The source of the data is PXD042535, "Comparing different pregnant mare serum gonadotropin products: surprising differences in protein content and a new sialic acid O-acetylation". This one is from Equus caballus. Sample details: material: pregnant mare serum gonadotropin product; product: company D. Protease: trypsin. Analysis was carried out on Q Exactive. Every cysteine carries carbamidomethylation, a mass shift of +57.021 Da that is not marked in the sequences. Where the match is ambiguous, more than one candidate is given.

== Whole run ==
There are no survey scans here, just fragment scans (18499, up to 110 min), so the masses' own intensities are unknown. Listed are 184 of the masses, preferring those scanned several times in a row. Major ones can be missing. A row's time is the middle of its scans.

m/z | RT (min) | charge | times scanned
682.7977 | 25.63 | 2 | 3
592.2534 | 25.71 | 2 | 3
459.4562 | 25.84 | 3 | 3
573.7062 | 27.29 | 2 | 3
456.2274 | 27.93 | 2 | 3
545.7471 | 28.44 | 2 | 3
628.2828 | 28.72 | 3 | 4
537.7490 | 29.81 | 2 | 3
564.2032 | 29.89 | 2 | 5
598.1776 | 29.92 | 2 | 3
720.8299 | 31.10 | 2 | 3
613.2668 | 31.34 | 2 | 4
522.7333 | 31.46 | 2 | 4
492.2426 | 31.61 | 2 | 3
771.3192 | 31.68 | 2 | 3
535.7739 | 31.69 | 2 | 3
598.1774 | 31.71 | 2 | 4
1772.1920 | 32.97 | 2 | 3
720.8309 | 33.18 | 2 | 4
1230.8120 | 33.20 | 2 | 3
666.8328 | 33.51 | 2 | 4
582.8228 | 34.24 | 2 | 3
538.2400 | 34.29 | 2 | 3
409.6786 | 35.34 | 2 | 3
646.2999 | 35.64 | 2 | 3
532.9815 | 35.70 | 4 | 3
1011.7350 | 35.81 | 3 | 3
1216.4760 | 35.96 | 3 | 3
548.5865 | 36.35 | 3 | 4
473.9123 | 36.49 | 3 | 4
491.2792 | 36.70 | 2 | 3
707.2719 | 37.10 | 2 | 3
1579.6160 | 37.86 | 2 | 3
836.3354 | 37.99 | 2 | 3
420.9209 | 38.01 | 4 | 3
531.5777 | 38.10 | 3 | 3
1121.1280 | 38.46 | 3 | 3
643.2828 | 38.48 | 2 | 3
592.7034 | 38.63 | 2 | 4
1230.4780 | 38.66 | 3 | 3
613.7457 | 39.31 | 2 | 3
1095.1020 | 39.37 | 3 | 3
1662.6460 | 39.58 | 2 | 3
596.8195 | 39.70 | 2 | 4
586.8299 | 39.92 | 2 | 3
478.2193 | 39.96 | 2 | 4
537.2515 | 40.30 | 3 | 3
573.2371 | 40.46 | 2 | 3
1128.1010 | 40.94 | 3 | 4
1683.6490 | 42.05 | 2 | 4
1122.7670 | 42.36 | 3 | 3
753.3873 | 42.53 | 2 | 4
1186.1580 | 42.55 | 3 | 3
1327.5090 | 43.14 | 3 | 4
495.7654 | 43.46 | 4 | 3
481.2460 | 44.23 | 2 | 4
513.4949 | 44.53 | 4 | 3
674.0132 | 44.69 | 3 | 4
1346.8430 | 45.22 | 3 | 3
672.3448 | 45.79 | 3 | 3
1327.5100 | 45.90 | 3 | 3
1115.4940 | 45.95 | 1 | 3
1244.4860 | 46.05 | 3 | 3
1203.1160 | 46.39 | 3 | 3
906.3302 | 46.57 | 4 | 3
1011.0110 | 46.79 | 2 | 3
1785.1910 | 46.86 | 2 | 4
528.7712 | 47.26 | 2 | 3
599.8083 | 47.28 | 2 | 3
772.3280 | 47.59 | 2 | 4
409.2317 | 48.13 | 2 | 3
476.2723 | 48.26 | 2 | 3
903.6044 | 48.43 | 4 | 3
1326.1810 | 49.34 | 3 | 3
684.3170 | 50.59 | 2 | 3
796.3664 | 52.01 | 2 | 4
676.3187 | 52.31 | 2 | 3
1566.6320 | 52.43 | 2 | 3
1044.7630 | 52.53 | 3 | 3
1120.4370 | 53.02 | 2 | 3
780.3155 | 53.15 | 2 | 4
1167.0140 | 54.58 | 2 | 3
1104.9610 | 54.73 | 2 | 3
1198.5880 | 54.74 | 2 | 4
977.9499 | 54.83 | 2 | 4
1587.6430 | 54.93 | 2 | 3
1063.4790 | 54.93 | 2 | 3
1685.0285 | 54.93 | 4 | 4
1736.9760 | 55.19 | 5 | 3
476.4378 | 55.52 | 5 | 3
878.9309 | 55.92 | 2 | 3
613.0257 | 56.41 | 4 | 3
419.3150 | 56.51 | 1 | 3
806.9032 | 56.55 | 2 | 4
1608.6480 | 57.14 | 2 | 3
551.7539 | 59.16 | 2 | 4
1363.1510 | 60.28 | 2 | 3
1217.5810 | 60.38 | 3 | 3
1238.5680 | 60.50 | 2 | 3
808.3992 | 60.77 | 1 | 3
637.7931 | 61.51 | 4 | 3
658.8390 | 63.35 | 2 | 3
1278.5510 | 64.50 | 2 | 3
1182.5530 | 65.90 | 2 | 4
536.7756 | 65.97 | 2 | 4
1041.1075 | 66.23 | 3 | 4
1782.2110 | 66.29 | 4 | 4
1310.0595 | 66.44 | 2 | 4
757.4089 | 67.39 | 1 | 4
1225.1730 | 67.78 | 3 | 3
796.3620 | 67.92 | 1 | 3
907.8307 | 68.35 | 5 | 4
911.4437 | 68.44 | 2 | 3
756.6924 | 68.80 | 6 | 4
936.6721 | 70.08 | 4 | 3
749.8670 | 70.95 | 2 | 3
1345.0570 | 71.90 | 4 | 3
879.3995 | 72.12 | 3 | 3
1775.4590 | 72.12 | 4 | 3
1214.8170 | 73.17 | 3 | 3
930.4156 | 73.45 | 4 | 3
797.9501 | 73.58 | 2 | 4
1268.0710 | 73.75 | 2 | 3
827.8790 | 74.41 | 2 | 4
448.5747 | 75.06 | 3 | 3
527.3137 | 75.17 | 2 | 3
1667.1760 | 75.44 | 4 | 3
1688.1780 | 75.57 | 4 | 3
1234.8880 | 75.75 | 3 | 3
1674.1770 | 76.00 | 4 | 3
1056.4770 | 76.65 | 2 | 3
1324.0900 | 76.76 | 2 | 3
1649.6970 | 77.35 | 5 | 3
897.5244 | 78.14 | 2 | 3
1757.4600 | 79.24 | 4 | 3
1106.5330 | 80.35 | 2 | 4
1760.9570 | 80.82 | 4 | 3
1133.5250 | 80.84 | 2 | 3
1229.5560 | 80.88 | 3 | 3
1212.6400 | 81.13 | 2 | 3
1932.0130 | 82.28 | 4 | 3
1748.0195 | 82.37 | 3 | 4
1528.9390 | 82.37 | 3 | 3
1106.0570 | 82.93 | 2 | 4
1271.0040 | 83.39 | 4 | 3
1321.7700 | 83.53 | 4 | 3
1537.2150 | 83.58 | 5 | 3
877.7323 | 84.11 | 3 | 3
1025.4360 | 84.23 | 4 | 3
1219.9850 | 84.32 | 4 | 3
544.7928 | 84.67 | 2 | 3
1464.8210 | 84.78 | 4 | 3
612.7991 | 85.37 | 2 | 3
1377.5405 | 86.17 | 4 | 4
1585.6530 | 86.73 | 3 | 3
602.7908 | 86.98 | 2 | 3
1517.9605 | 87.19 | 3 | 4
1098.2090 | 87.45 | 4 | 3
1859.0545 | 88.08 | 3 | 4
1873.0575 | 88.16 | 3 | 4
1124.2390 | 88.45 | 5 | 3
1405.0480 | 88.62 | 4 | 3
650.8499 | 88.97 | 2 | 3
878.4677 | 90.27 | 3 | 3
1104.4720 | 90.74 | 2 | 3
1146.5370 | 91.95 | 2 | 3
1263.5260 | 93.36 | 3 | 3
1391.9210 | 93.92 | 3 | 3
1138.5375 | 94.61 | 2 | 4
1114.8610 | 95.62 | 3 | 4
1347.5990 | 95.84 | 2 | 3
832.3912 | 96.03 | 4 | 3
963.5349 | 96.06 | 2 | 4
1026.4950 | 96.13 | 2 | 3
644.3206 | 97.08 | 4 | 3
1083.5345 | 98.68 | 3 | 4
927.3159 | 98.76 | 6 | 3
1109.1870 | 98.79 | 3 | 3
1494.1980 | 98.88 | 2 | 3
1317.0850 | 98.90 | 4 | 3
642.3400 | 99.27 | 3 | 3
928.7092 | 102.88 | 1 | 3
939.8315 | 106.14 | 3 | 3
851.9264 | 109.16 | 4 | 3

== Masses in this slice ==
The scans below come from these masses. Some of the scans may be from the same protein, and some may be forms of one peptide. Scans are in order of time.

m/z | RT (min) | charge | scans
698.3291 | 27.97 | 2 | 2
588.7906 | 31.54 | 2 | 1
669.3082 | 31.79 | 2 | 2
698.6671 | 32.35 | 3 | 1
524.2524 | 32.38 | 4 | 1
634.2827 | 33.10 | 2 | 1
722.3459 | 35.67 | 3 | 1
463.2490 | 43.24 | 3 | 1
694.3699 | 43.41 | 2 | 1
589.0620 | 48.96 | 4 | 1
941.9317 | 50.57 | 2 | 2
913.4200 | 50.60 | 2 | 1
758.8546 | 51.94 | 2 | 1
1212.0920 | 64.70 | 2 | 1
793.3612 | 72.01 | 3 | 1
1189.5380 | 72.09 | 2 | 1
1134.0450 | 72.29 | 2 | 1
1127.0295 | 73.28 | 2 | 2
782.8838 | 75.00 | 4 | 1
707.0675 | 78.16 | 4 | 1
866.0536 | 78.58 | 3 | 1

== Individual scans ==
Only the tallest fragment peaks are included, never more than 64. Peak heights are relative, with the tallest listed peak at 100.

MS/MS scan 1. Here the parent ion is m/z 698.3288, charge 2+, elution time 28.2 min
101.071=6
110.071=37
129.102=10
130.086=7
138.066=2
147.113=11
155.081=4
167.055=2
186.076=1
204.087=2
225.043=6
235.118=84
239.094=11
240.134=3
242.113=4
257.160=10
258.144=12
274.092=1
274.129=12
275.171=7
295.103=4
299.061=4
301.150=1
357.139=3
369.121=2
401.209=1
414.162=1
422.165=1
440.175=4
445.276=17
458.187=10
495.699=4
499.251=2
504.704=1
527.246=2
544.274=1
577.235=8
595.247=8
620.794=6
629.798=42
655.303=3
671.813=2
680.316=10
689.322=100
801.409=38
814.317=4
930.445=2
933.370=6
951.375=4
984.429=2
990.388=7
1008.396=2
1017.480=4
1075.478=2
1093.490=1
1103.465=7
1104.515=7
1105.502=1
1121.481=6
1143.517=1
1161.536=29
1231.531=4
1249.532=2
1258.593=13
Matches: {"HPGSSEPGSDGLQK": "99%"}
Source protein: Fibrinogen alpha chain (FGA, A0A3Q2HTG2)
Fragment annotation:
* 101.071 = imm(Q)
* 110.071 = imm(H)
* 129.102 = y1-H2O
* 130.086 = y1-NH3
* 147.113 = y1
* 155.081 = PG internal
* 235.118 = b2
* 242.113 = PGS internal
* 257.160 = y2-H2O
* 258.144 = y2-NH3
* 274.129 = b3-H2O
* 275.171 = y2
* 357.139 = PGSD internal
* 401.209 = y8 2+
* 414.162 = PGSDG internal
* 445.276 = y4
* 458.187 = PGSSE internal
* 495.699 = b11-H2O 2+
* 504.704 = b11 2+
* 527.246 = PGSDGL internal
* 577.235 = b6-H2O
* 595.247 = b6
* 620.794 = y13-H2O 2+
* 629.798 = y13 2+
* 689.322 = prec-H2O 2+
* 801.409 = y8
* 930.445 = y9
* 933.370 = b10-H2O
* 951.375 = b10
* 990.388 = b11-H2O
* 1008.396 = b11
* 1017.480 = y10
* 1093.490 = a12
* 1103.465 = b12-H2O
* 1104.515 = y11
* 1121.481 = b12
* 1143.517 = y12-H2O
* 1161.536 = y12
* 1231.531 = b13-H2O
* 1249.532 = b13
* 1258.593 = y13

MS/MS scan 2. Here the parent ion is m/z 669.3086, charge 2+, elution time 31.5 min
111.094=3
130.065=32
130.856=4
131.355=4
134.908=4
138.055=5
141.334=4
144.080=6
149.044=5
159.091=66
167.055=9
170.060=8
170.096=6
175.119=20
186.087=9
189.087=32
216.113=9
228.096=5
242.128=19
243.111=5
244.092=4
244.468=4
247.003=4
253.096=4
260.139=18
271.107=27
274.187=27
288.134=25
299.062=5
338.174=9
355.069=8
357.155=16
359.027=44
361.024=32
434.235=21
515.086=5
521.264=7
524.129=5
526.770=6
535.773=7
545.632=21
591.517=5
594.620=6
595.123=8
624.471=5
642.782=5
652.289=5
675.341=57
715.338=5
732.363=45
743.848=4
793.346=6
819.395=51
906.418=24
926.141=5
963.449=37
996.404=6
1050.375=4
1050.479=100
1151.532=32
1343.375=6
Matches: {"WTSGSSGPGSASTR": "99%"}
Source protein: Fibrinogen alpha chain (FGA, A0A3Q2HTG2)
Fragment annotation:
* 159.091 = imm(W)
* 175.119 = y1
* 189.087 = TS internal
* 260.139 = a2
* 288.134 = b2
* 338.174 = y7 2+
* 357.155 = b3-H2O
* 434.235 = y4
* 521.264 = y5
* 675.341 = y7
* 715.338 = y8-NH3
* 732.363 = y8
* 819.395 = y9
* 906.418 = y10
* 963.449 = y11
* 1050.479 = y12
* 1151.532 = y13

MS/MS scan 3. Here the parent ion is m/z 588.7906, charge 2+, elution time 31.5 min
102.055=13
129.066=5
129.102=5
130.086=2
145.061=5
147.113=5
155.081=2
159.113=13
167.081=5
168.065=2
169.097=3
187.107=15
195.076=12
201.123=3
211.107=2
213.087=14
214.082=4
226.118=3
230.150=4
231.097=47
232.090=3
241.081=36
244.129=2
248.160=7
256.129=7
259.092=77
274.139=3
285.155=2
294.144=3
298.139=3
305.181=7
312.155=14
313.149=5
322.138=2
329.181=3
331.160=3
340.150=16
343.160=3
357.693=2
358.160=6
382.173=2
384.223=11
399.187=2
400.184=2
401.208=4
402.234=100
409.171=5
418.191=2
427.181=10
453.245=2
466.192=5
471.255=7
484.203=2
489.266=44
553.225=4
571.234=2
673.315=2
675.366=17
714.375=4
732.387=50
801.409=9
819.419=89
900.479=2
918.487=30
Matches: {"EEVSGSVSPGTK": "99%"}
Source protein: Fibrinogen alpha chain (FGA, A0A3Q2HTG2)
Fragment annotation:
* 102.055 = a1
* 129.102 = y1-H2O
* 130.086 = y1-NH3
* 145.061 = SG internal
* 147.113 = y1
* 155.081 = PG internal
* 159.113 = VS-CO internal
* 169.097 = VS-H2O internal
* 187.107 = VS internal
* 214.082 = SGS-H2O internal
* 226.118 = VSG-H2O internal
* 230.150 = y2-H2O
* 231.097 = a2
* 232.090 = SGS internal
* 241.081 = b2-H2O
* 244.129 = VSG internal
* 248.160 = y2
* 256.129 = PGT internal
* 259.092 = b2
* 274.139 = SVS internal
* 305.181 = y3
* 329.181 = y7-H2O 2+
* 331.160 = VSGS internal
* 340.150 = b3-H2O
* 343.160 = SPGT internal
* 357.693 = y8-H2O 2+
* 358.160 = b3
* 384.223 = y4-H2O
* 401.208 = y9-H2O 2+
* 402.234 = y4
* 427.181 = b4-H2O
* 471.255 = y5-H2O
* 484.203 = b5-H2O
* 489.266 = y5
* 571.234 = b6-H2O
* 675.366 = y7
* 714.375 = y8-H2O
* 732.387 = y8
* 801.409 = y9-H2O
* 819.419 = y9
* 900.479 = y10-H2O
* 918.487 = y10

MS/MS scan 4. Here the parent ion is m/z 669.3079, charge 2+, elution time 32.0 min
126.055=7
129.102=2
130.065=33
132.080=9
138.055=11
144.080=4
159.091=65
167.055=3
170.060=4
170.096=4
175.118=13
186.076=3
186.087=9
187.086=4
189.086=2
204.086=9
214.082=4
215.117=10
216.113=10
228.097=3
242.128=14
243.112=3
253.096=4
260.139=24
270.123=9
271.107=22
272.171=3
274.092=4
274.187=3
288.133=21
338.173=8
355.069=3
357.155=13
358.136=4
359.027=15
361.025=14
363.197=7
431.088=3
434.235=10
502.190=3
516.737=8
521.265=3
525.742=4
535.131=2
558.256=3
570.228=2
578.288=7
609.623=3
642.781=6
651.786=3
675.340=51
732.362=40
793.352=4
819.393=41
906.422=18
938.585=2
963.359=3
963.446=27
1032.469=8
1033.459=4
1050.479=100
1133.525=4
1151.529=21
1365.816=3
Same precursor as scan 2. The peaks in common include scan 2's y7, y7 2+, y8, y9, y10, y11, y12 and y13.
Matches: {"WTSGSSGPGSASTR": "99%"}
Source protein: Fibrinogen alpha chain (FGA, A0A3Q2HTG2)
Fragment annotation:
* 159.091 = imm(W)
* 175.118 = y1
* 189.086 = TS internal
* 260.139 = a2
* 270.123 = b2-H2O
* 288.133 = b2
* 338.173 = y7 2+
* 357.155 = b3-H2O
* 363.197 = y3
* 434.235 = y4
* 516.737 = y12-H2O 2+
* 521.265 = y5
* 525.742 = y12 2+
* 578.288 = y6
* 675.340 = y7
* 732.362 = y8
* 819.393 = y9
* 906.422 = y10
* 963.446 = y11
* 1032.469 = y12-H2O
* 1033.459 = y12-NH3
* 1050.479 = y12
* 1133.525 = y13-H2O
* 1151.529 = y13

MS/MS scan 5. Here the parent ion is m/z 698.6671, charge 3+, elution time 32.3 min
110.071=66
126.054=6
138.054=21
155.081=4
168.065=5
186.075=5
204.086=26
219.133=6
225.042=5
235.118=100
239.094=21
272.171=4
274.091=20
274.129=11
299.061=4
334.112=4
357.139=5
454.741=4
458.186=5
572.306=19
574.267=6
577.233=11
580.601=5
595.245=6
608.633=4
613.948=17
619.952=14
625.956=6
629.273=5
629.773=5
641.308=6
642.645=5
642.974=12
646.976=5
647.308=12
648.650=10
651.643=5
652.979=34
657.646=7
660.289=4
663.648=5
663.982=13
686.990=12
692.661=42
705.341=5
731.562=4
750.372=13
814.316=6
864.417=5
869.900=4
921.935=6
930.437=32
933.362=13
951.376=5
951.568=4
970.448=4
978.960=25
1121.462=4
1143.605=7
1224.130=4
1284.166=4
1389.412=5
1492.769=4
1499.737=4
Matches: {"HPGSSEPGSDGPRKPGSSGTLS": "90%"}
Source protein: Fibrinogen alpha chain (FGA, A0A3Q2HTG2)
Fragment annotation:
* 110.071 = imm(H)
* 155.081 = PG internal
* 219.133 = y2
* 235.118 = b2
* 274.129 = b3-H2O
* 357.139 = PGSD internal
* 458.186 = PGSSE internal
* 572.306 = y12 2+
* 577.233 = b6-H2O
* 595.245 = b6
* 652.979 = y21 3+
* 692.661 = prec-H2O 3+
* 705.341 = y8
* 750.372 = y16 2+
* 930.437 = y20 2+
* 933.362 = b10-H2O
* 951.376 = b10
* 970.448 = y21-NH3 2+
* 978.960 = y21 2+
* 1143.605 = y12
* 1499.737 = y16

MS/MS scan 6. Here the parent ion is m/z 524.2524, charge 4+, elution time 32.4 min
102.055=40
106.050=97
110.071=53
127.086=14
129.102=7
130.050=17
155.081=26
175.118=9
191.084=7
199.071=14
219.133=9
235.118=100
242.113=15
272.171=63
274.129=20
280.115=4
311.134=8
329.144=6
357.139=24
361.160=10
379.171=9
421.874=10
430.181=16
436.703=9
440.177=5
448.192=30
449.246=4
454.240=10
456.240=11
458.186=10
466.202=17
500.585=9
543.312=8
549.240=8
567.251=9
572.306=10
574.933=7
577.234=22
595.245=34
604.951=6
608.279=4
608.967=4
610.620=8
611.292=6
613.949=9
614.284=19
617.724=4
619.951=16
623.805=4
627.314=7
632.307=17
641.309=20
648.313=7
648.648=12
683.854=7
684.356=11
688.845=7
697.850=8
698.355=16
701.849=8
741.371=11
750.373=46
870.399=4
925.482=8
The same neutral mass as scan 5, at another charge and at about the same time. Shared peaks include that scan's b2, b6, y2, y12 2+ and y16 2+.
Matches: {"HPGSSEPGSDGPRKPGSSGTLS": "90%"}
Source protein: Fibrinogen alpha chain (FGA, A0A3Q2HTG2)
Fragment annotation:
* 102.055 = imm(E)
* 106.050 = y1
* 110.071 = imm(H)
* 127.086 = PG-CO internal
* 155.081 = PG internal
* 219.133 = y2
* 235.118 = b2
* 242.113 = PGS internal
* 274.129 = b3-H2O
* 329.144 = PGSS internal
* 357.139 = PGSD internal
* 361.160 = b4-H2O
* 379.171 = b4
* 448.192 = b5-H2O
* 458.186 = PGSSE internal
* 466.202 = b5
* 500.585 = y16 3+
* 567.251 = a6
* 572.306 = y12 2+
* 577.234 = b6-H2O
* 595.245 = b6
* 701.849 = y15 2+
* 741.371 = y16-H2O 2+
* 750.373 = y16 2+

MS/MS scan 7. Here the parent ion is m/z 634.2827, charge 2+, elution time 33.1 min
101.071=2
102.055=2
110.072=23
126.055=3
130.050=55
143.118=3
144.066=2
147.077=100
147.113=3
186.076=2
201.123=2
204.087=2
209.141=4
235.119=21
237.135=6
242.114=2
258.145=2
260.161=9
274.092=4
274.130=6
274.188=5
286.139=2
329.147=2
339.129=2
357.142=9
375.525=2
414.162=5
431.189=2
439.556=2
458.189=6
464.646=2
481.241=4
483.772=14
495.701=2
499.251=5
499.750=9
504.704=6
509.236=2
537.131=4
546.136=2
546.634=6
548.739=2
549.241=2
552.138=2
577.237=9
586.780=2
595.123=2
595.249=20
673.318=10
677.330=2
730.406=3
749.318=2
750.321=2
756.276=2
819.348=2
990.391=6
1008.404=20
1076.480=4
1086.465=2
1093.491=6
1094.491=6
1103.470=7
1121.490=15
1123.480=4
Relative to scan 1, this peptide measures about 128.09 Da lighter. Shared peaks include that scan's b2, b6, b11, b11 2+ and b12. Shifted by that mass: that scan's y2 to 147.077 (y1 here), y8 to 673.318 (y7 here).
Matches: {"HPGSSEPGSDGLQ": "65%", "none of these": "35%"}
Source protein: Fibrinogen alpha chain (FGA, A0A3Q2HTG2), if the peptide is right
Fragment annotation:
* 101.071 = imm(Q)
* 102.055 = imm(E)
* 110.072 = imm(H)
* 130.050 = y1-NH3
* 147.077 = y1
* 235.119 = b2
* 242.114 = PGS internal
* 260.161 = y2
* 274.130 = b3-H2O
* 286.139 = DGL internal
* 329.147 = PGSS internal
* 357.142 = PGSD internal
* 414.162 = PGSDG internal
* 458.189 = PGSSE internal
* 495.701 = b11-H2O 2+
* 504.704 = b11 2+
* 577.237 = b6-H2O
* 595.249 = b6
* 673.318 = y7
* 749.318 = b8
* 990.391 = b11-H2O
* 1008.404 = b11
* 1093.491 = a12
* 1094.491 = a12 isotope
* 1103.470 = b12-H2O
* 1121.490 = b12

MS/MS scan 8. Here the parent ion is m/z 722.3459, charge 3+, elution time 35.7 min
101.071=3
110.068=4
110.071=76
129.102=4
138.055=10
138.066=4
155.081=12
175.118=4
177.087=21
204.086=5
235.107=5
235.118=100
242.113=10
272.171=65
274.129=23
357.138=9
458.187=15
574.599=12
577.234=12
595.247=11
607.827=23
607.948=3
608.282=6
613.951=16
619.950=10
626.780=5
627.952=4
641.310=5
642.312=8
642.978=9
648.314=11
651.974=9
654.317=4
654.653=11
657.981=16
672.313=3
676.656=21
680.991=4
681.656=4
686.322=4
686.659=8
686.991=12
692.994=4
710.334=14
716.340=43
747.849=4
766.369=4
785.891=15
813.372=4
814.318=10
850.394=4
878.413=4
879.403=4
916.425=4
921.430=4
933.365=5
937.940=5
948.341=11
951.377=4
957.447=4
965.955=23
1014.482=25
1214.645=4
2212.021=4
Against scan 6, this peptide measures about 71.04 Da heavier. The peaks in common include scan 6's b2 and b6. Moved by the same mass, divided by the ion's charge: scan 6's y1 to 177.087 (y2 here), y12 2+ to 607.827 (y13 2+ here), y16 2+ to 785.891 (y17 2+ here).
Matches: {"HPGSSEPGSDGPRKPGSSGTLSA": "60%", "none of these": "40%"}
Source protein: Fibrinogen alpha chain (FGA, A0A3Q2HTG2), if the peptide is right
Fragment annotation:
* 110.071 = imm(H)
* 155.081 = PG internal
* 177.087 = y2
* 235.118 = b2
* 242.113 = PGS internal
* 274.129 = b3-H2O
* 357.138 = PGSD internal
* 458.187 = PGSSE internal
* 577.234 = b6-H2O
* 595.247 = b6
* 607.827 = y13 2+
* 676.656 = y22 3+
* 686.322 = b14-H2O 2+
* 716.340 = prec-H2O 3+
* 785.891 = y17 2+
* 850.394 = b18-H2O 2+
* 933.365 = b10-H2O
* 951.377 = b10
* 957.447 = y21-NH3 2+
* 965.955 = y21 2+
* 1014.482 = y22 2+
* 1214.645 = y13

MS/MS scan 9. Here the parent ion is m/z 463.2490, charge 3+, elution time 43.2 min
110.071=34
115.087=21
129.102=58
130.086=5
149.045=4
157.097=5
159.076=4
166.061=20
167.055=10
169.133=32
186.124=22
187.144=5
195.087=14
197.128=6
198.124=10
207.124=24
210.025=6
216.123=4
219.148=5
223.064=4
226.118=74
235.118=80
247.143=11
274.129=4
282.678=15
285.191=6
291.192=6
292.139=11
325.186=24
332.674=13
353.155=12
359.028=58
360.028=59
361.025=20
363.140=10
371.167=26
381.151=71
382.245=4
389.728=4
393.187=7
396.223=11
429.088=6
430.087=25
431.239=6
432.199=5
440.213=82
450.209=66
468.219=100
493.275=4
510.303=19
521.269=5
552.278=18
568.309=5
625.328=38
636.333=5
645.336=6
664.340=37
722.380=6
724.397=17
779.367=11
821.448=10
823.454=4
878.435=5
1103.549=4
Matches: {"VGKPQVDPVPHGTG": "99%"}
Source protein: Fibrinogen alpha chain (FGA, A0A3Q2HTG2)
Fragment annotation:
* 110.071 = imm(H)
* 129.102 = a2
* 157.097 = b2
* 159.076 = y2-H2O
* 247.143 = b5-NH3 2+
* 285.191 = b3
* 292.139 = PHG internal
* 325.186 = PQV internal
* 332.674 = y7 2+
* 353.155 = y4-H2O
* 371.167 = y4
* 382.245 = b4
* 393.187 = PHGT internal
* 431.239 = PVPH internal
* 440.213 = PQVD internal
* 450.209 = y5-H2O
* 468.219 = y5
* 493.275 = b5-NH3
* 510.303 = b5
* 552.278 = y11 2+
* 636.333 = PQVDPV internal
* 664.340 = y7
* 724.397 = b7
* 779.367 = y8
* 821.448 = b8
* 878.435 = y9
* 1103.549 = y11

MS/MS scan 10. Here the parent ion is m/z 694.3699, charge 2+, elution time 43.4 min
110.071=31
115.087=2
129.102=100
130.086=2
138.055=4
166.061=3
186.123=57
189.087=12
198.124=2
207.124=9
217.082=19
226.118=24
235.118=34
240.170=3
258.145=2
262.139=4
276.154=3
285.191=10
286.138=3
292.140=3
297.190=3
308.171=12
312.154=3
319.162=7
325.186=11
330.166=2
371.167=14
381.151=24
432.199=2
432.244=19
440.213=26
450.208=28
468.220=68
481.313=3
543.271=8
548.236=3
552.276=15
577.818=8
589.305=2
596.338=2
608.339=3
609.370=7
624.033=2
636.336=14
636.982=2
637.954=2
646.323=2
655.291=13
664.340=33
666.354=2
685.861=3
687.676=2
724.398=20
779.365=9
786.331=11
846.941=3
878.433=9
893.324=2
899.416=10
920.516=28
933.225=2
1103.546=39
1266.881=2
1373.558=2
Same neutral mass as scan 9, in a different charge state and at about the same time. The peaks in common include that scan's b7, y4, y5, y7, y8, y9, y11 and y11 2+.
Matches: {"VGKPQVDPVPHGTG": "99%"}
Source protein: Fibrinogen alpha chain (FGA, A0A3Q2HTG2)
Fragment annotation:
* 110.071 = imm(H)
* 129.102 = a2
* 186.123 = GK internal
* 198.124 = PQ-CO internal
* 207.124 = PH-CO internal
* 226.118 = PQ internal
* 235.118 = PH internal
* 285.191 = b3
* 292.140 = PHG internal
* 312.154 = VDP internal
* 325.186 = PQV internal
* 371.167 = y4
* 440.213 = PQVD internal
* 450.208 = y5-H2O
* 468.220 = y5
* 543.271 = y11-H2O 2+
* 552.276 = y11 2+
* 577.818 = b11 2+
* 589.305 = PVPHGT internal
* 609.370 = b6
* 636.336 = PQVDPV internal
* 664.340 = y7
* 685.861 = prec-NH3 2+
* 724.398 = b7
* 779.365 = y8
* 878.433 = y9
* 920.516 = b9
* 1103.546 = y11

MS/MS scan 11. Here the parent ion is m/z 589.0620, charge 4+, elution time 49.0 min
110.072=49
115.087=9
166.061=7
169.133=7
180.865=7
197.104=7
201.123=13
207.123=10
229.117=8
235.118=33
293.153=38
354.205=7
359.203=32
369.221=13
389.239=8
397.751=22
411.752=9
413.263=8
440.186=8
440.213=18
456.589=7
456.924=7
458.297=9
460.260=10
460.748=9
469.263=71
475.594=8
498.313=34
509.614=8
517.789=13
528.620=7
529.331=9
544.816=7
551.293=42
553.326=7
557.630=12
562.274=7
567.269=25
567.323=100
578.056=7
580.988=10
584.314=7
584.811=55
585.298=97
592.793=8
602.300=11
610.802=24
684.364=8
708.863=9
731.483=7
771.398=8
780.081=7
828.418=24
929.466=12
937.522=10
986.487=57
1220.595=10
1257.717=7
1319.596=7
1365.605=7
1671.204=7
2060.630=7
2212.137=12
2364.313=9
Matches: {"GRVGKPQVDPVPHGTGSVPESPR": "99%"}
Source protein: Fibrinogen alpha chain (FGA, A0A3Q2HTG2)
Fragment annotation:
* 110.072 = imm(H)
* 197.104 = b2-NH3
* 207.123 = PH-CO internal
* 235.118 = PH internal
* 293.153 = y5 2+
* 359.203 = y3
* 411.752 = b8 2+
* 440.213 = PQVD internal
* 456.589 = b13 3+
* 456.924 = b13 3+ isotope
* 460.260 = b9-H2O 2+
* 460.748 = b9-NH3 2+
* 469.263 = b9 2+
* 475.594 = b14 3+
* 498.313 = b5
* 517.789 = b10 2+
* 562.274 = y11 2+
* 567.323 = b11 2+
* 584.811 = prec-NH3 4+
* 585.298 = y5
* 610.802 = y12 2+
* 684.364 = y6
* 708.863 = y14 2+
* 771.398 = y7
* 828.418 = y8
* 929.466 = y9
* 937.522 = b9
* 986.487 = y10
* 1220.595 = y12

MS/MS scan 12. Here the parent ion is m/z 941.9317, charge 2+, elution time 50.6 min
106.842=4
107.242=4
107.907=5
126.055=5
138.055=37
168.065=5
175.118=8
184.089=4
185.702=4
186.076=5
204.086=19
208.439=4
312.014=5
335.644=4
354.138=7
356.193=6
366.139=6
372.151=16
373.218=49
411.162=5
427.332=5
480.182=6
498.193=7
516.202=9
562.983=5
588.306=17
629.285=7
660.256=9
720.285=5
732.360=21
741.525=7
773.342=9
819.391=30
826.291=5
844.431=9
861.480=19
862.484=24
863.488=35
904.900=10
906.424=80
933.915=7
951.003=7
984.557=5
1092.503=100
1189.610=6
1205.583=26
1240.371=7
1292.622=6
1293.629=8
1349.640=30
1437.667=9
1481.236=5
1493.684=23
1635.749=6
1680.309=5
Matches: {"GSSGTGSGSIWSSGSSQPTR": "99%"}
Source protein: Fibrinogen alpha chain (FGA, A0A3Q2HTG2)
Fragment annotation:
* 175.118 = y1
* 356.193 = y3-NH3
* 372.151 = b5-H2O
* 373.218 = y3
* 516.202 = b7-H2O
* 588.306 = y5
* 660.256 = b9-H2O
* 732.360 = y7
* 773.342 = b10-H2O
* 819.391 = y8
* 904.900 = y19-NH3 2+
* 906.424 = y9
* 1092.503 = y10
* 1205.583 = y11
* 1292.622 = y12
* 1293.629 = y12 isotope
* 1349.640 = y13
* 1493.684 = y15

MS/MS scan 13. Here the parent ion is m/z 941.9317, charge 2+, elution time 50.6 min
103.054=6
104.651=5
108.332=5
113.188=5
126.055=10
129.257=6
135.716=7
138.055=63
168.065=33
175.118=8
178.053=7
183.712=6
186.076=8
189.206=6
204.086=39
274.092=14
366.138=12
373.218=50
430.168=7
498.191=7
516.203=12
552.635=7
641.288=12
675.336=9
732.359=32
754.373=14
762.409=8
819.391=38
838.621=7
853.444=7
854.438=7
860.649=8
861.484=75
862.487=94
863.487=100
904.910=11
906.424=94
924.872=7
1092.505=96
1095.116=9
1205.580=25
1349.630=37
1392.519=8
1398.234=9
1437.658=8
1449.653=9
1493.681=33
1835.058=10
Same precursor as scan 12 and at about the same time. The peaks in common include scan 12's y3, y7, y8, y9, y10, y11, y13 and y15.
Matches: {"GSSGTGSGSIWSSGSSQPTR": "99%"}
Source protein: Fibrinogen alpha chain (FGA, A0A3Q2HTG2)
Fragment annotation:
* 175.118 = y1
* 373.218 = y3
* 516.203 = b7-H2O
* 675.336 = y6
* 732.359 = y7
* 819.391 = y8
* 904.910 = y19-NH3 2+
* 906.424 = y9
* 1092.505 = y10
* 1205.580 = y11
* 1349.630 = y13
* 1493.681 = y15

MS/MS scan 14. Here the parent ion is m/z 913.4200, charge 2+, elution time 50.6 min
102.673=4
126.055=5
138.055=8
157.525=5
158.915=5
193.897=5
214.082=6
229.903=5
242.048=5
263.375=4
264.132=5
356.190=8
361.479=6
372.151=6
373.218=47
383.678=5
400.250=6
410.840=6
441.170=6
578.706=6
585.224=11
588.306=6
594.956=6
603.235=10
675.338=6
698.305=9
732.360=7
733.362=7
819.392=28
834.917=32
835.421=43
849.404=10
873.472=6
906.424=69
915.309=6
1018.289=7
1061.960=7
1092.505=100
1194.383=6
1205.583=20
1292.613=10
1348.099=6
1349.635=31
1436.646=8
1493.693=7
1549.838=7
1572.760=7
Compared with scan 12, the neutral mass is about 57.02 Da lighter. The peaks in common include that scan's y7, y8, y9, y10, y11, y12, y13 and y15.
Matches: {"SSGTGSGSIWSSGSSQPTR": "99%"}
Source protein: Fibrinogen alpha chain (FGA, A0A3Q2HTG2)
Fragment annotation:
* 214.082 = b3-H2O
* 356.190 = y3-NH3
* 372.151 = b5-H2O
* 373.218 = y3
* 588.306 = y5
* 603.235 = b8-H2O
* 675.338 = y6
* 732.360 = y7
* 819.392 = y8
* 906.424 = y9
* 1092.505 = y10
* 1205.583 = y11
* 1292.613 = y12
* 1349.635 = y13
* 1493.693 = y15

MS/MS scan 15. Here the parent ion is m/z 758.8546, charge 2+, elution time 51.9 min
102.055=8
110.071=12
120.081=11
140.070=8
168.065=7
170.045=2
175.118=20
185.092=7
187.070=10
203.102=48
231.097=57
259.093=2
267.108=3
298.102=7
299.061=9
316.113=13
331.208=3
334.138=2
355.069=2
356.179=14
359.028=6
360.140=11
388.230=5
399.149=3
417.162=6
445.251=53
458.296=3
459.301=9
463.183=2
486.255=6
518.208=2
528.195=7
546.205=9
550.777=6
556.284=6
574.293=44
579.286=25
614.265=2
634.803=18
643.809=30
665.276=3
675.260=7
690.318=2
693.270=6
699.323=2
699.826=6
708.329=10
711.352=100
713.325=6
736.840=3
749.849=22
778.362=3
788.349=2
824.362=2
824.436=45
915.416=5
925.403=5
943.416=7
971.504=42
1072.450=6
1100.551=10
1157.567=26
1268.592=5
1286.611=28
Matches: {"TEEGEFLHEGGGVR": "99%"}
Source protein: Fibrinogen alpha chain (FGA, A0A3Q2HTG2)
Fragment annotation:
* 102.055 = imm(E)
* 110.071 = imm(H)
* 120.081 = imm(F)
* 175.118 = y1
* 187.070 = EG internal
* 203.102 = a2
* 231.097 = b2
* 259.093 = EE internal
* 267.108 = HE internal
* 298.102 = EEG-H2O internal
* 316.113 = EEG internal
* 331.208 = y3
* 334.138 = GEF internal
* 356.179 = y7 2+
* 360.140 = b3
* 388.230 = y4
* 399.149 = b4-H2O
* 417.162 = b4
* 445.251 = y5
* 463.183 = EGEF internal
* 486.255 = y9 2+
* 518.208 = a5
* 528.195 = b5-H2O
* 546.205 = b5
* 550.777 = y10 2+
* 556.284 = y6-H2O
* 574.293 = y6
* 579.286 = y11 2+
* 634.803 = y12-H2O 2+
* 643.809 = y12 2+
* 665.276 = a6
* 675.260 = b6-H2O
* 693.270 = b6
* 699.323 = y13-H2O 2+
* 708.329 = y13 2+
* 711.352 = y7
* 749.849 = prec-H2O 2+
* 788.349 = b7-H2O
* 824.436 = y8
* 915.416 = a8
* 925.403 = b8-H2O
* 943.416 = b8
* 971.504 = y9
* 1072.450 = b9
* 1100.551 = y10
* 1157.567 = y11
* 1268.592 = y12-H2O
* 1286.611 = y12

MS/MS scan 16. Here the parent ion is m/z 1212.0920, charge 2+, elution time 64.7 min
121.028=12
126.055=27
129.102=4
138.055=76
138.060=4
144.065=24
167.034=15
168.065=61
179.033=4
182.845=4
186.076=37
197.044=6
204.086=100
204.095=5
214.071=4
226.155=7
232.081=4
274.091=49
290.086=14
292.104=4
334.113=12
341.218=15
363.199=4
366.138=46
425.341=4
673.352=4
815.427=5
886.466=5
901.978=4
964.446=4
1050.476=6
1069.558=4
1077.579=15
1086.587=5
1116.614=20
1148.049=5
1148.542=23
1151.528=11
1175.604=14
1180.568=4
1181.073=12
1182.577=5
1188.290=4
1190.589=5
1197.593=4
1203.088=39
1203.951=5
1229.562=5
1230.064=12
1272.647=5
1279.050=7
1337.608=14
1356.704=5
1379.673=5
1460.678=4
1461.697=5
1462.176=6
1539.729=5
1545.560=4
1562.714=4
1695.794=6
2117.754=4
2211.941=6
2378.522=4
Compared with scan 4, this peptide measures about 1085.57 Da heavier. Recurring here: scan 4's y3, y12 and y13.
Matches: {"KPGSSGTLSASIWTSGSSGPGSASTR": "90%"}
Source protein: Fibrinogen alpha chain (FGA, A0A3Q2HTG2)
Fragment annotation:
* 226.155 = b2
* 363.199 = y3
* 815.427 = b9
* 886.466 = b10
* 1050.476 = y12
* 1069.558 = b12-NH3
* 1086.587 = b12
* 1148.049 = y25 2+
* 1151.528 = y13
* 1203.088 = prec-H2O 2+
* 1272.647 = b13
* 1337.608 = y14
* 1695.794 = y18

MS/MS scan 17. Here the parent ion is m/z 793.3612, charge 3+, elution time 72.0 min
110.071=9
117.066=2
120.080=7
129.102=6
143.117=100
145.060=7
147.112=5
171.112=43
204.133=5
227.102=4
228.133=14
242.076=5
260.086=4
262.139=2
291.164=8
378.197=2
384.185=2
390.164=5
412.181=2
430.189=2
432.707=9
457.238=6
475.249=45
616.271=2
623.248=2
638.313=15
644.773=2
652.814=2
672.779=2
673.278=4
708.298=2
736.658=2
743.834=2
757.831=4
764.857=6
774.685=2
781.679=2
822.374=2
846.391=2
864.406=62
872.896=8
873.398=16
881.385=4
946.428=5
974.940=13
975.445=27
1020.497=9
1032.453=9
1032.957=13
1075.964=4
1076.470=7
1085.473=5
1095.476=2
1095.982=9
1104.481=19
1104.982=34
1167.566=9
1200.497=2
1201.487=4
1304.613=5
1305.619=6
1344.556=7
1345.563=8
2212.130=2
Matches: {"GLGSDGFTDSHHFGVPEYPSSGK": "99%"}
Source protein: Fibrinogen alpha chain (FGA, A0A3Q2HTG2)
Fragment annotation:
* 110.071 = imm(H)
* 117.066 = GS-CO internal
* 120.080 = imm(F)
* 129.102 = y1-H2O
* 143.117 = a2
* 145.060 = GS internal
* 147.112 = y1
* 171.112 = b2
* 204.133 = y2
* 227.102 = PE internal
* 228.133 = b3
* 242.076 = GSD-H2O internal
* 260.086 = GSD internal
* 291.164 = y3
* 378.197 = y4
* 384.185 = y7 2+
* 390.164 = PEY internal
* 412.181 = b5-H2O
* 430.189 = b5
* 432.707 = y8 2+
* 457.238 = y5-H2O
* 475.249 = y5
* 616.271 = b7-H2O
* 638.313 = y6
* 652.814 = y12 2+
* 708.298 = b14 2+
* 736.658 = y21 3+
* 757.831 = b15 2+
* 764.857 = y14 2+
* 822.374 = y15 2+
* 846.391 = y8-H2O
* 864.406 = y8
* 872.896 = y16 2+
* 873.398 = y16 2+ isotope
* 946.428 = y17 2+
* 974.940 = y18 2+
* 975.445 = y18 2+ isotope
* 1020.497 = y10
* 1032.453 = y19 2+
* 1032.957 = y19 2+ isotope
* 1075.964 = y20 2+
* 1076.470 = y20 2+ isotope
* 1095.476 = y21-H2O 2+
* 1104.481 = y21 2+
* 1104.982 = y21 2+ isotope
* 1167.566 = y11
* 1304.613 = y12
* 1305.619 = y12 isotope

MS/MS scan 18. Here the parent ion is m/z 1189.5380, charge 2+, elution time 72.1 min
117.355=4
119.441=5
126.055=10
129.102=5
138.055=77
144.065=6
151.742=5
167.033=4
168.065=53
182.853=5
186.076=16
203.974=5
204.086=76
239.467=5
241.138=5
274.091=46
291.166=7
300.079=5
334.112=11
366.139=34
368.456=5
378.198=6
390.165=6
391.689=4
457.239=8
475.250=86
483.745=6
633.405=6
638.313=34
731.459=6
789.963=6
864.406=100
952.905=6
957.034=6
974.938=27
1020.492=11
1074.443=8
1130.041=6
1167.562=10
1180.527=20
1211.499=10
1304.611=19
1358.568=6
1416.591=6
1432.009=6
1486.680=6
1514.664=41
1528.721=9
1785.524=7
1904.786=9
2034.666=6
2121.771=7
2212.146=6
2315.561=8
Same neutral mass as scan 17, at another charge and at about the same time. The peaks in common include that scan's y4, y5, y6, y8, y10, y11, y12 and y18 2+.
Matches: {"GLGSDGFTDSHHFGVPEYPSSGK": "90%"}
Source protein: Fibrinogen alpha chain (FGA, A0A3Q2HTG2)
Fragment annotation:
* 129.102 = y1-H2O
* 291.166 = y3
* 378.198 = y4
* 390.165 = PEY internal
* 457.239 = y5-H2O
* 475.250 = y5
* 638.313 = y6
* 864.406 = y8
* 974.938 = y18 2+
* 1020.492 = y10
* 1074.443 = b11
* 1167.562 = y11
* 1180.527 = prec-H2O 2+
* 1211.499 = b12
* 1304.611 = y12
* 1358.568 = b13
* 1514.664 = b15
* 1528.721 = y14

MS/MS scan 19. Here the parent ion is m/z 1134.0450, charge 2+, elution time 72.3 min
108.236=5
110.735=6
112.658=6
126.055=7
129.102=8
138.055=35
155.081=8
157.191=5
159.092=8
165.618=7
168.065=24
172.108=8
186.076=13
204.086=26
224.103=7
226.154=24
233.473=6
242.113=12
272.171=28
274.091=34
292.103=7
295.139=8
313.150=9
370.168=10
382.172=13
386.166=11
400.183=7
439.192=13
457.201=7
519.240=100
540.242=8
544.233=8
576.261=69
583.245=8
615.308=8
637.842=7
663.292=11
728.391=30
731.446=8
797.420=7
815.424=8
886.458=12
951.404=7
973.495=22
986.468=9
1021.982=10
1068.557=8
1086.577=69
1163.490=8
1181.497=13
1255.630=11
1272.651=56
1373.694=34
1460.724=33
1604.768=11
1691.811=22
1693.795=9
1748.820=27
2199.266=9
Against scan 16, the neutral mass is about 156.09 Da lighter. Shared peaks include scan 16's b2, b9, b10, b12 and b13. Shifted by that mass: scan 16's y14 to 1181.497 (y13 here).
Matches: {"KPGSSGTLSASIWTSGSSGPGSAST": "99%"}
Source protein: Fibrinogen alpha chain (FGA, A0A3Q2HTG2)
Fragment annotation:
* 155.081 = PG internal
* 159.092 = imm(W)
* 224.103 = PGS-H2O internal
* 226.154 = b2
* 242.113 = PGS internal
* 313.150 = PGSA internal
* 386.166 = PGSSG internal
* 400.183 = PGSAS internal
* 519.240 = y6
* 576.261 = y7
* 615.308 = b7
* 663.292 = y8
* 728.391 = b8
* 797.420 = b9-H2O
* 815.424 = b9
* 886.458 = b10
* 973.495 = b11
* 986.468 = b22-H2O 2+
* 1021.982 = b23-H2O 2+
* 1068.557 = b12-H2O
* 1086.577 = b12
* 1163.490 = y13-H2O
* 1181.497 = y13
* 1255.630 = b13-NH3
* 1272.651 = b13
* 1373.694 = b14
* 1460.724 = b15
* 1604.768 = b17
* 1691.811 = b18
* 1748.820 = b19

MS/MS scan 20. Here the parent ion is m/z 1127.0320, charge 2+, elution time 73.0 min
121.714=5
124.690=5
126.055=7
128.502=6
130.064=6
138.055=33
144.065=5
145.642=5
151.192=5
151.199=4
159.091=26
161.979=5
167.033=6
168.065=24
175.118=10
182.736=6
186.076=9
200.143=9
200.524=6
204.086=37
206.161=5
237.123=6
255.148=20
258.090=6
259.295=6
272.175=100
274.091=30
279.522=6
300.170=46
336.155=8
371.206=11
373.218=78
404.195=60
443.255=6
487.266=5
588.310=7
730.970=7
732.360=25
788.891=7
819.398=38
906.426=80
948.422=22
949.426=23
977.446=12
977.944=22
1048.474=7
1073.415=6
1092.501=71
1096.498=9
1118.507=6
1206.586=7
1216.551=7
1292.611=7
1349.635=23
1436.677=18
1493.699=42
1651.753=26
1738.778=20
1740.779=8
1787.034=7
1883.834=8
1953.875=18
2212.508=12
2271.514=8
Relative to scan 12, the neutral mass is about 370.20 Da heavier. The peaks in common include that scan's y5, y7, y8, y9, y10, y12, y13 and y15.
Matches: {"WIAGSSGTGSGSIWSSGSSQPTR": "99%"}
Source protein: Fibrinogen alpha chain (FGA, A0A3Q2HTG2)
Fragment annotation:
* 159.091 = imm(W)
* 175.118 = y1
* 272.175 = a2
* 300.170 = b2
* 371.206 = b3
* 373.218 = y3
* 588.310 = y5
* 732.360 = y7
* 819.398 = y8
* 906.426 = y9
* 977.446 = y21 2+
* 977.944 = y21 2+ isotope
* 1048.474 = b12
* 1092.501 = y10
* 1118.507 = prec-NH3 2+
* 1292.611 = y12
* 1349.635 = y13
* 1436.677 = y14
* 1493.699 = y15
* 1651.753 = y17
* 1738.778 = y18
* 1953.875 = y21

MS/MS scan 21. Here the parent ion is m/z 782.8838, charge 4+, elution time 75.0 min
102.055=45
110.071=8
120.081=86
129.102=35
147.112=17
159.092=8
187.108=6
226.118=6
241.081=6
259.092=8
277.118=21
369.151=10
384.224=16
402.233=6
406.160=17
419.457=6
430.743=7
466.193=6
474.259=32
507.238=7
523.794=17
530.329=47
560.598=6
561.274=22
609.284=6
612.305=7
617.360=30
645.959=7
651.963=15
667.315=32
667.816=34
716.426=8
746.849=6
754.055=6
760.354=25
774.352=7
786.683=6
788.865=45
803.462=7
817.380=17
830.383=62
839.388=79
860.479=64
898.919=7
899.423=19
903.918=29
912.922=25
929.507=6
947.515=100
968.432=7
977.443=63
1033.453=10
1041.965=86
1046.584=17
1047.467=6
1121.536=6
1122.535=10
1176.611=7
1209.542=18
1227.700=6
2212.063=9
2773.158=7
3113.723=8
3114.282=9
Matches: {"SSGHGNTRPINPDWGTFEEVSGSVSPGTKK": "99%"}
Source protein: Fibrinogen alpha chain (FGA, A0A3Q2HTG2)
Fragment annotation:
* 102.055 = imm(E)
* 110.071 = imm(H)
* 120.081 = imm(F)
* 129.102 = y1-H2O
* 147.112 = y1
* 159.092 = imm(W)
* 187.108 = VS internal
* 241.081 = EE-H2O internal
* 259.092 = EE internal
* 277.118 = FE internal
* 369.151 = b4
* 384.224 = PGTK internal
* 402.233 = y8 2+
* 406.160 = FEE internal
* 430.743 = y9 2+
* 474.259 = y10 2+
* 507.238 = b14 3+
* 523.794 = y11 2+
* 530.329 = y5
* 561.274 = b11 2+
* 617.360 = y6
* 651.963 = b18 3+
* 667.315 = b13 2+
* 667.816 = b13 2+ isotope
* 716.426 = y7
* 760.354 = b14 2+
* 788.865 = b15 2+
* 803.462 = y8
* 830.383 = b16-H2O 2+
* 839.388 = b16 2+
* 860.479 = y9
* 903.918 = b17-H2O 2+
* 912.922 = b17 2+
* 929.507 = y10-H2O
* 947.515 = y10
* 968.432 = b18-H2O 2+
* 977.443 = b18 2+
* 1033.453 = b19-NH3 2+
* 1041.965 = b19 2+
* 1046.584 = y11
* 1121.536 = b11

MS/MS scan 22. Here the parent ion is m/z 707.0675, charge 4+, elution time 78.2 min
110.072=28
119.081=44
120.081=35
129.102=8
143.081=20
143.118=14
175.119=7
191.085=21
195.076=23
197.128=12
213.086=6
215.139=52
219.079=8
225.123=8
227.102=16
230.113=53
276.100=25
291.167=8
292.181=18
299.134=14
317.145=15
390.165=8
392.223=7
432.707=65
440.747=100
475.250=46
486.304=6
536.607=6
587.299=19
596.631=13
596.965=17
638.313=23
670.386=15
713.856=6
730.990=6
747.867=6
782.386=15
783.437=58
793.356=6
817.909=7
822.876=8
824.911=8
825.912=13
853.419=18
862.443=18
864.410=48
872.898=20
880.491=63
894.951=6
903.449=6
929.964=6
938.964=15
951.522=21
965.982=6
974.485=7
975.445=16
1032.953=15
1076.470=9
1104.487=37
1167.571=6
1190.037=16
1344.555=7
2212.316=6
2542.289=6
Against scan 17, the neutral mass is about 447.18 Da heavier. Shared peaks include that scan's y3, y5, y6, y8, y8 2+, y11, y16 2+ and y21 2+.
Matches: {"TQSMGLGSDGFTDSHHFGVPEYPSSGK": "90%"}
Source protein: Fibrinogen alpha chain (FGA, A0A3Q2HTG2)
Fragment annotation:
* 110.072 = imm(H)
* 120.081 = imm(F)
* 129.102 = y1-H2O
* 213.086 = b2-NH3
* 230.113 = b2
* 276.100 = SMG internal
* 291.167 = y3
* 299.134 = b3-H2O
* 317.145 = b3
* 390.165 = PEY internal
* 432.707 = y8 2+
* 475.250 = y5
* 638.313 = y6
* 793.356 = y23 3+
* 864.410 = y8
* 872.898 = y16 2+
* 1104.487 = y21 2+
* 1167.571 = y11

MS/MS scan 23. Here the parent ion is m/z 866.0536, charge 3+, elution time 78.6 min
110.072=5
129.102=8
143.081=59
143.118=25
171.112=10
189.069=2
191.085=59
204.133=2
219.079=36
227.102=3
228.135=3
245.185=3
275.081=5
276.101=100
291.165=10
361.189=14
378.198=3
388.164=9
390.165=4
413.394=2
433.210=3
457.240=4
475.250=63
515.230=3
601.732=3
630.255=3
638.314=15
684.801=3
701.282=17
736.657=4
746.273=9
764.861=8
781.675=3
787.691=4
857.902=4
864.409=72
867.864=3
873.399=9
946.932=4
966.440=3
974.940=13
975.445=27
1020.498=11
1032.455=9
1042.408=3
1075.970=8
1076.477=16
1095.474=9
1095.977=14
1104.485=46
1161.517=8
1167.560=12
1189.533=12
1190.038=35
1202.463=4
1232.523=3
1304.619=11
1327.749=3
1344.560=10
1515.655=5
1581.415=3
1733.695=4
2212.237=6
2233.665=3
Against scan 17, this peptide measures about 218.08 Da heavier. Shared peaks include that scan's y10, y11, y12, y14 2+, y18 2+, y19 2+, y20 2+ and y21 2+.
Matches: {"SMGLGSDGFTDSHHFGVPEYPSSGK": "99%"}
Source protein: Fibrinogen alpha chain (FGA, A0A3Q2HTG2)
Fragment annotation:
* 110.072 = imm(H)
* 129.102 = y1-H2O
* 143.118 = GL-CO internal
* 171.112 = GL internal
* 189.069 = MG internal
* 191.085 = a2
* 204.133 = y2
* 219.079 = b2
* 227.102 = PE internal
* 228.135 = GLG internal
* 276.101 = b3
* 291.165 = y3
* 378.198 = y4
* 390.165 = PEY internal
* 457.240 = y5-H2O
* 475.250 = y5
* 515.230 = b6-H2O
* 630.255 = b7-H2O
* 638.314 = y6
* 764.861 = y14 2+
* 864.409 = y8
* 974.940 = y18 2+
* 975.445 = y18 2+ isotope
* 1020.498 = y10
* 1032.455 = y19 2+
* 1075.970 = y20 2+
* 1076.477 = y20 2+ isotope
* 1095.474 = y21-H2O 2+
* 1095.977 = y21-NH3 2+
* 1104.485 = y21 2+
* 1167.560 = y11
* 1189.533 = y23 2+
* 1190.038 = y23 2+ isotope
* 1304.619 = y12

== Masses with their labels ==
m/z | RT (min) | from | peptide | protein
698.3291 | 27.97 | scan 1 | HPGSSEPGSDGLQK | FGA
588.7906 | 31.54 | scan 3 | EEVSGSVSPGTK | FGA
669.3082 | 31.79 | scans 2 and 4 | WTSGSSGPGSASTR | FGA
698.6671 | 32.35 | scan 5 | HPGSSEPGSDGPRKPGSSGTLS | FGA
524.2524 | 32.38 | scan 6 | HPGSSEPGSDGPRKPGSSGTLS | FGA
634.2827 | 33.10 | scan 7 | HPGSSEPGSDGLQ (uncertain) | FGA, if the peptide is right
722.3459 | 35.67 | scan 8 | HPGSSEPGSDGPRKPGSSGTLSA (uncertain) | FGA, if the peptide is right
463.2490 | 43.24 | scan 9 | VGKPQVDPVPHGTG | FGA
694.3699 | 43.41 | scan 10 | VGKPQVDPVPHGTG | FGA
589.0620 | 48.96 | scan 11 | GRVGKPQVDPVPHGTGSVPESPR | FGA
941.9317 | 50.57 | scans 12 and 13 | GSSGTGSGSIWSSGSSQPTR | FGA
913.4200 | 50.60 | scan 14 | SSGTGSGSIWSSGSSQPTR | FGA
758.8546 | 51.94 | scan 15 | TEEGEFLHEGGGVR | FGA
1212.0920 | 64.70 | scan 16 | KPGSSGTLSASIWTSGSSGPGSASTR | FGA
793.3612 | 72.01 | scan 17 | GLGSDGFTDSHHFGVPEYPSSGK | FGA
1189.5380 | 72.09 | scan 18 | GLGSDGFTDSHHFGVPEYPSSGK | FGA
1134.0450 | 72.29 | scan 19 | KPGSSGTLSASIWTSGSSGPGSAST | FGA
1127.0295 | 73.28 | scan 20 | WIAGSSGTGSGSIWSSGSSQPTR | FGA
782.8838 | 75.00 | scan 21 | SSGHGNTRPINPDWGTFEEVSGSVSPGTKK | FGA
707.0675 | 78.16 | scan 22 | TQSMGLGSDGFTDSHHFGVPEYPSSGK | FGA
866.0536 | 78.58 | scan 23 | SMGLGSDGFTDSHHFGVPEYPSSGK | FGA

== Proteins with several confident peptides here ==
- Scans 1, 2, 3, 4, 5, 6, 9, 10, 11, 12, 13, 14, 15, 16, 17, 18, 19, 20, 21, 22 and 23: 16 peptides of Fibrinogen alpha chain (FGA, A0A3Q2HTG2). These scans cover residues 19-32, 262-284, 386-433, 451-464, 476-498, 503-532 and 636-662 of its 733 residues. Scans 7 and 8 may belong here too.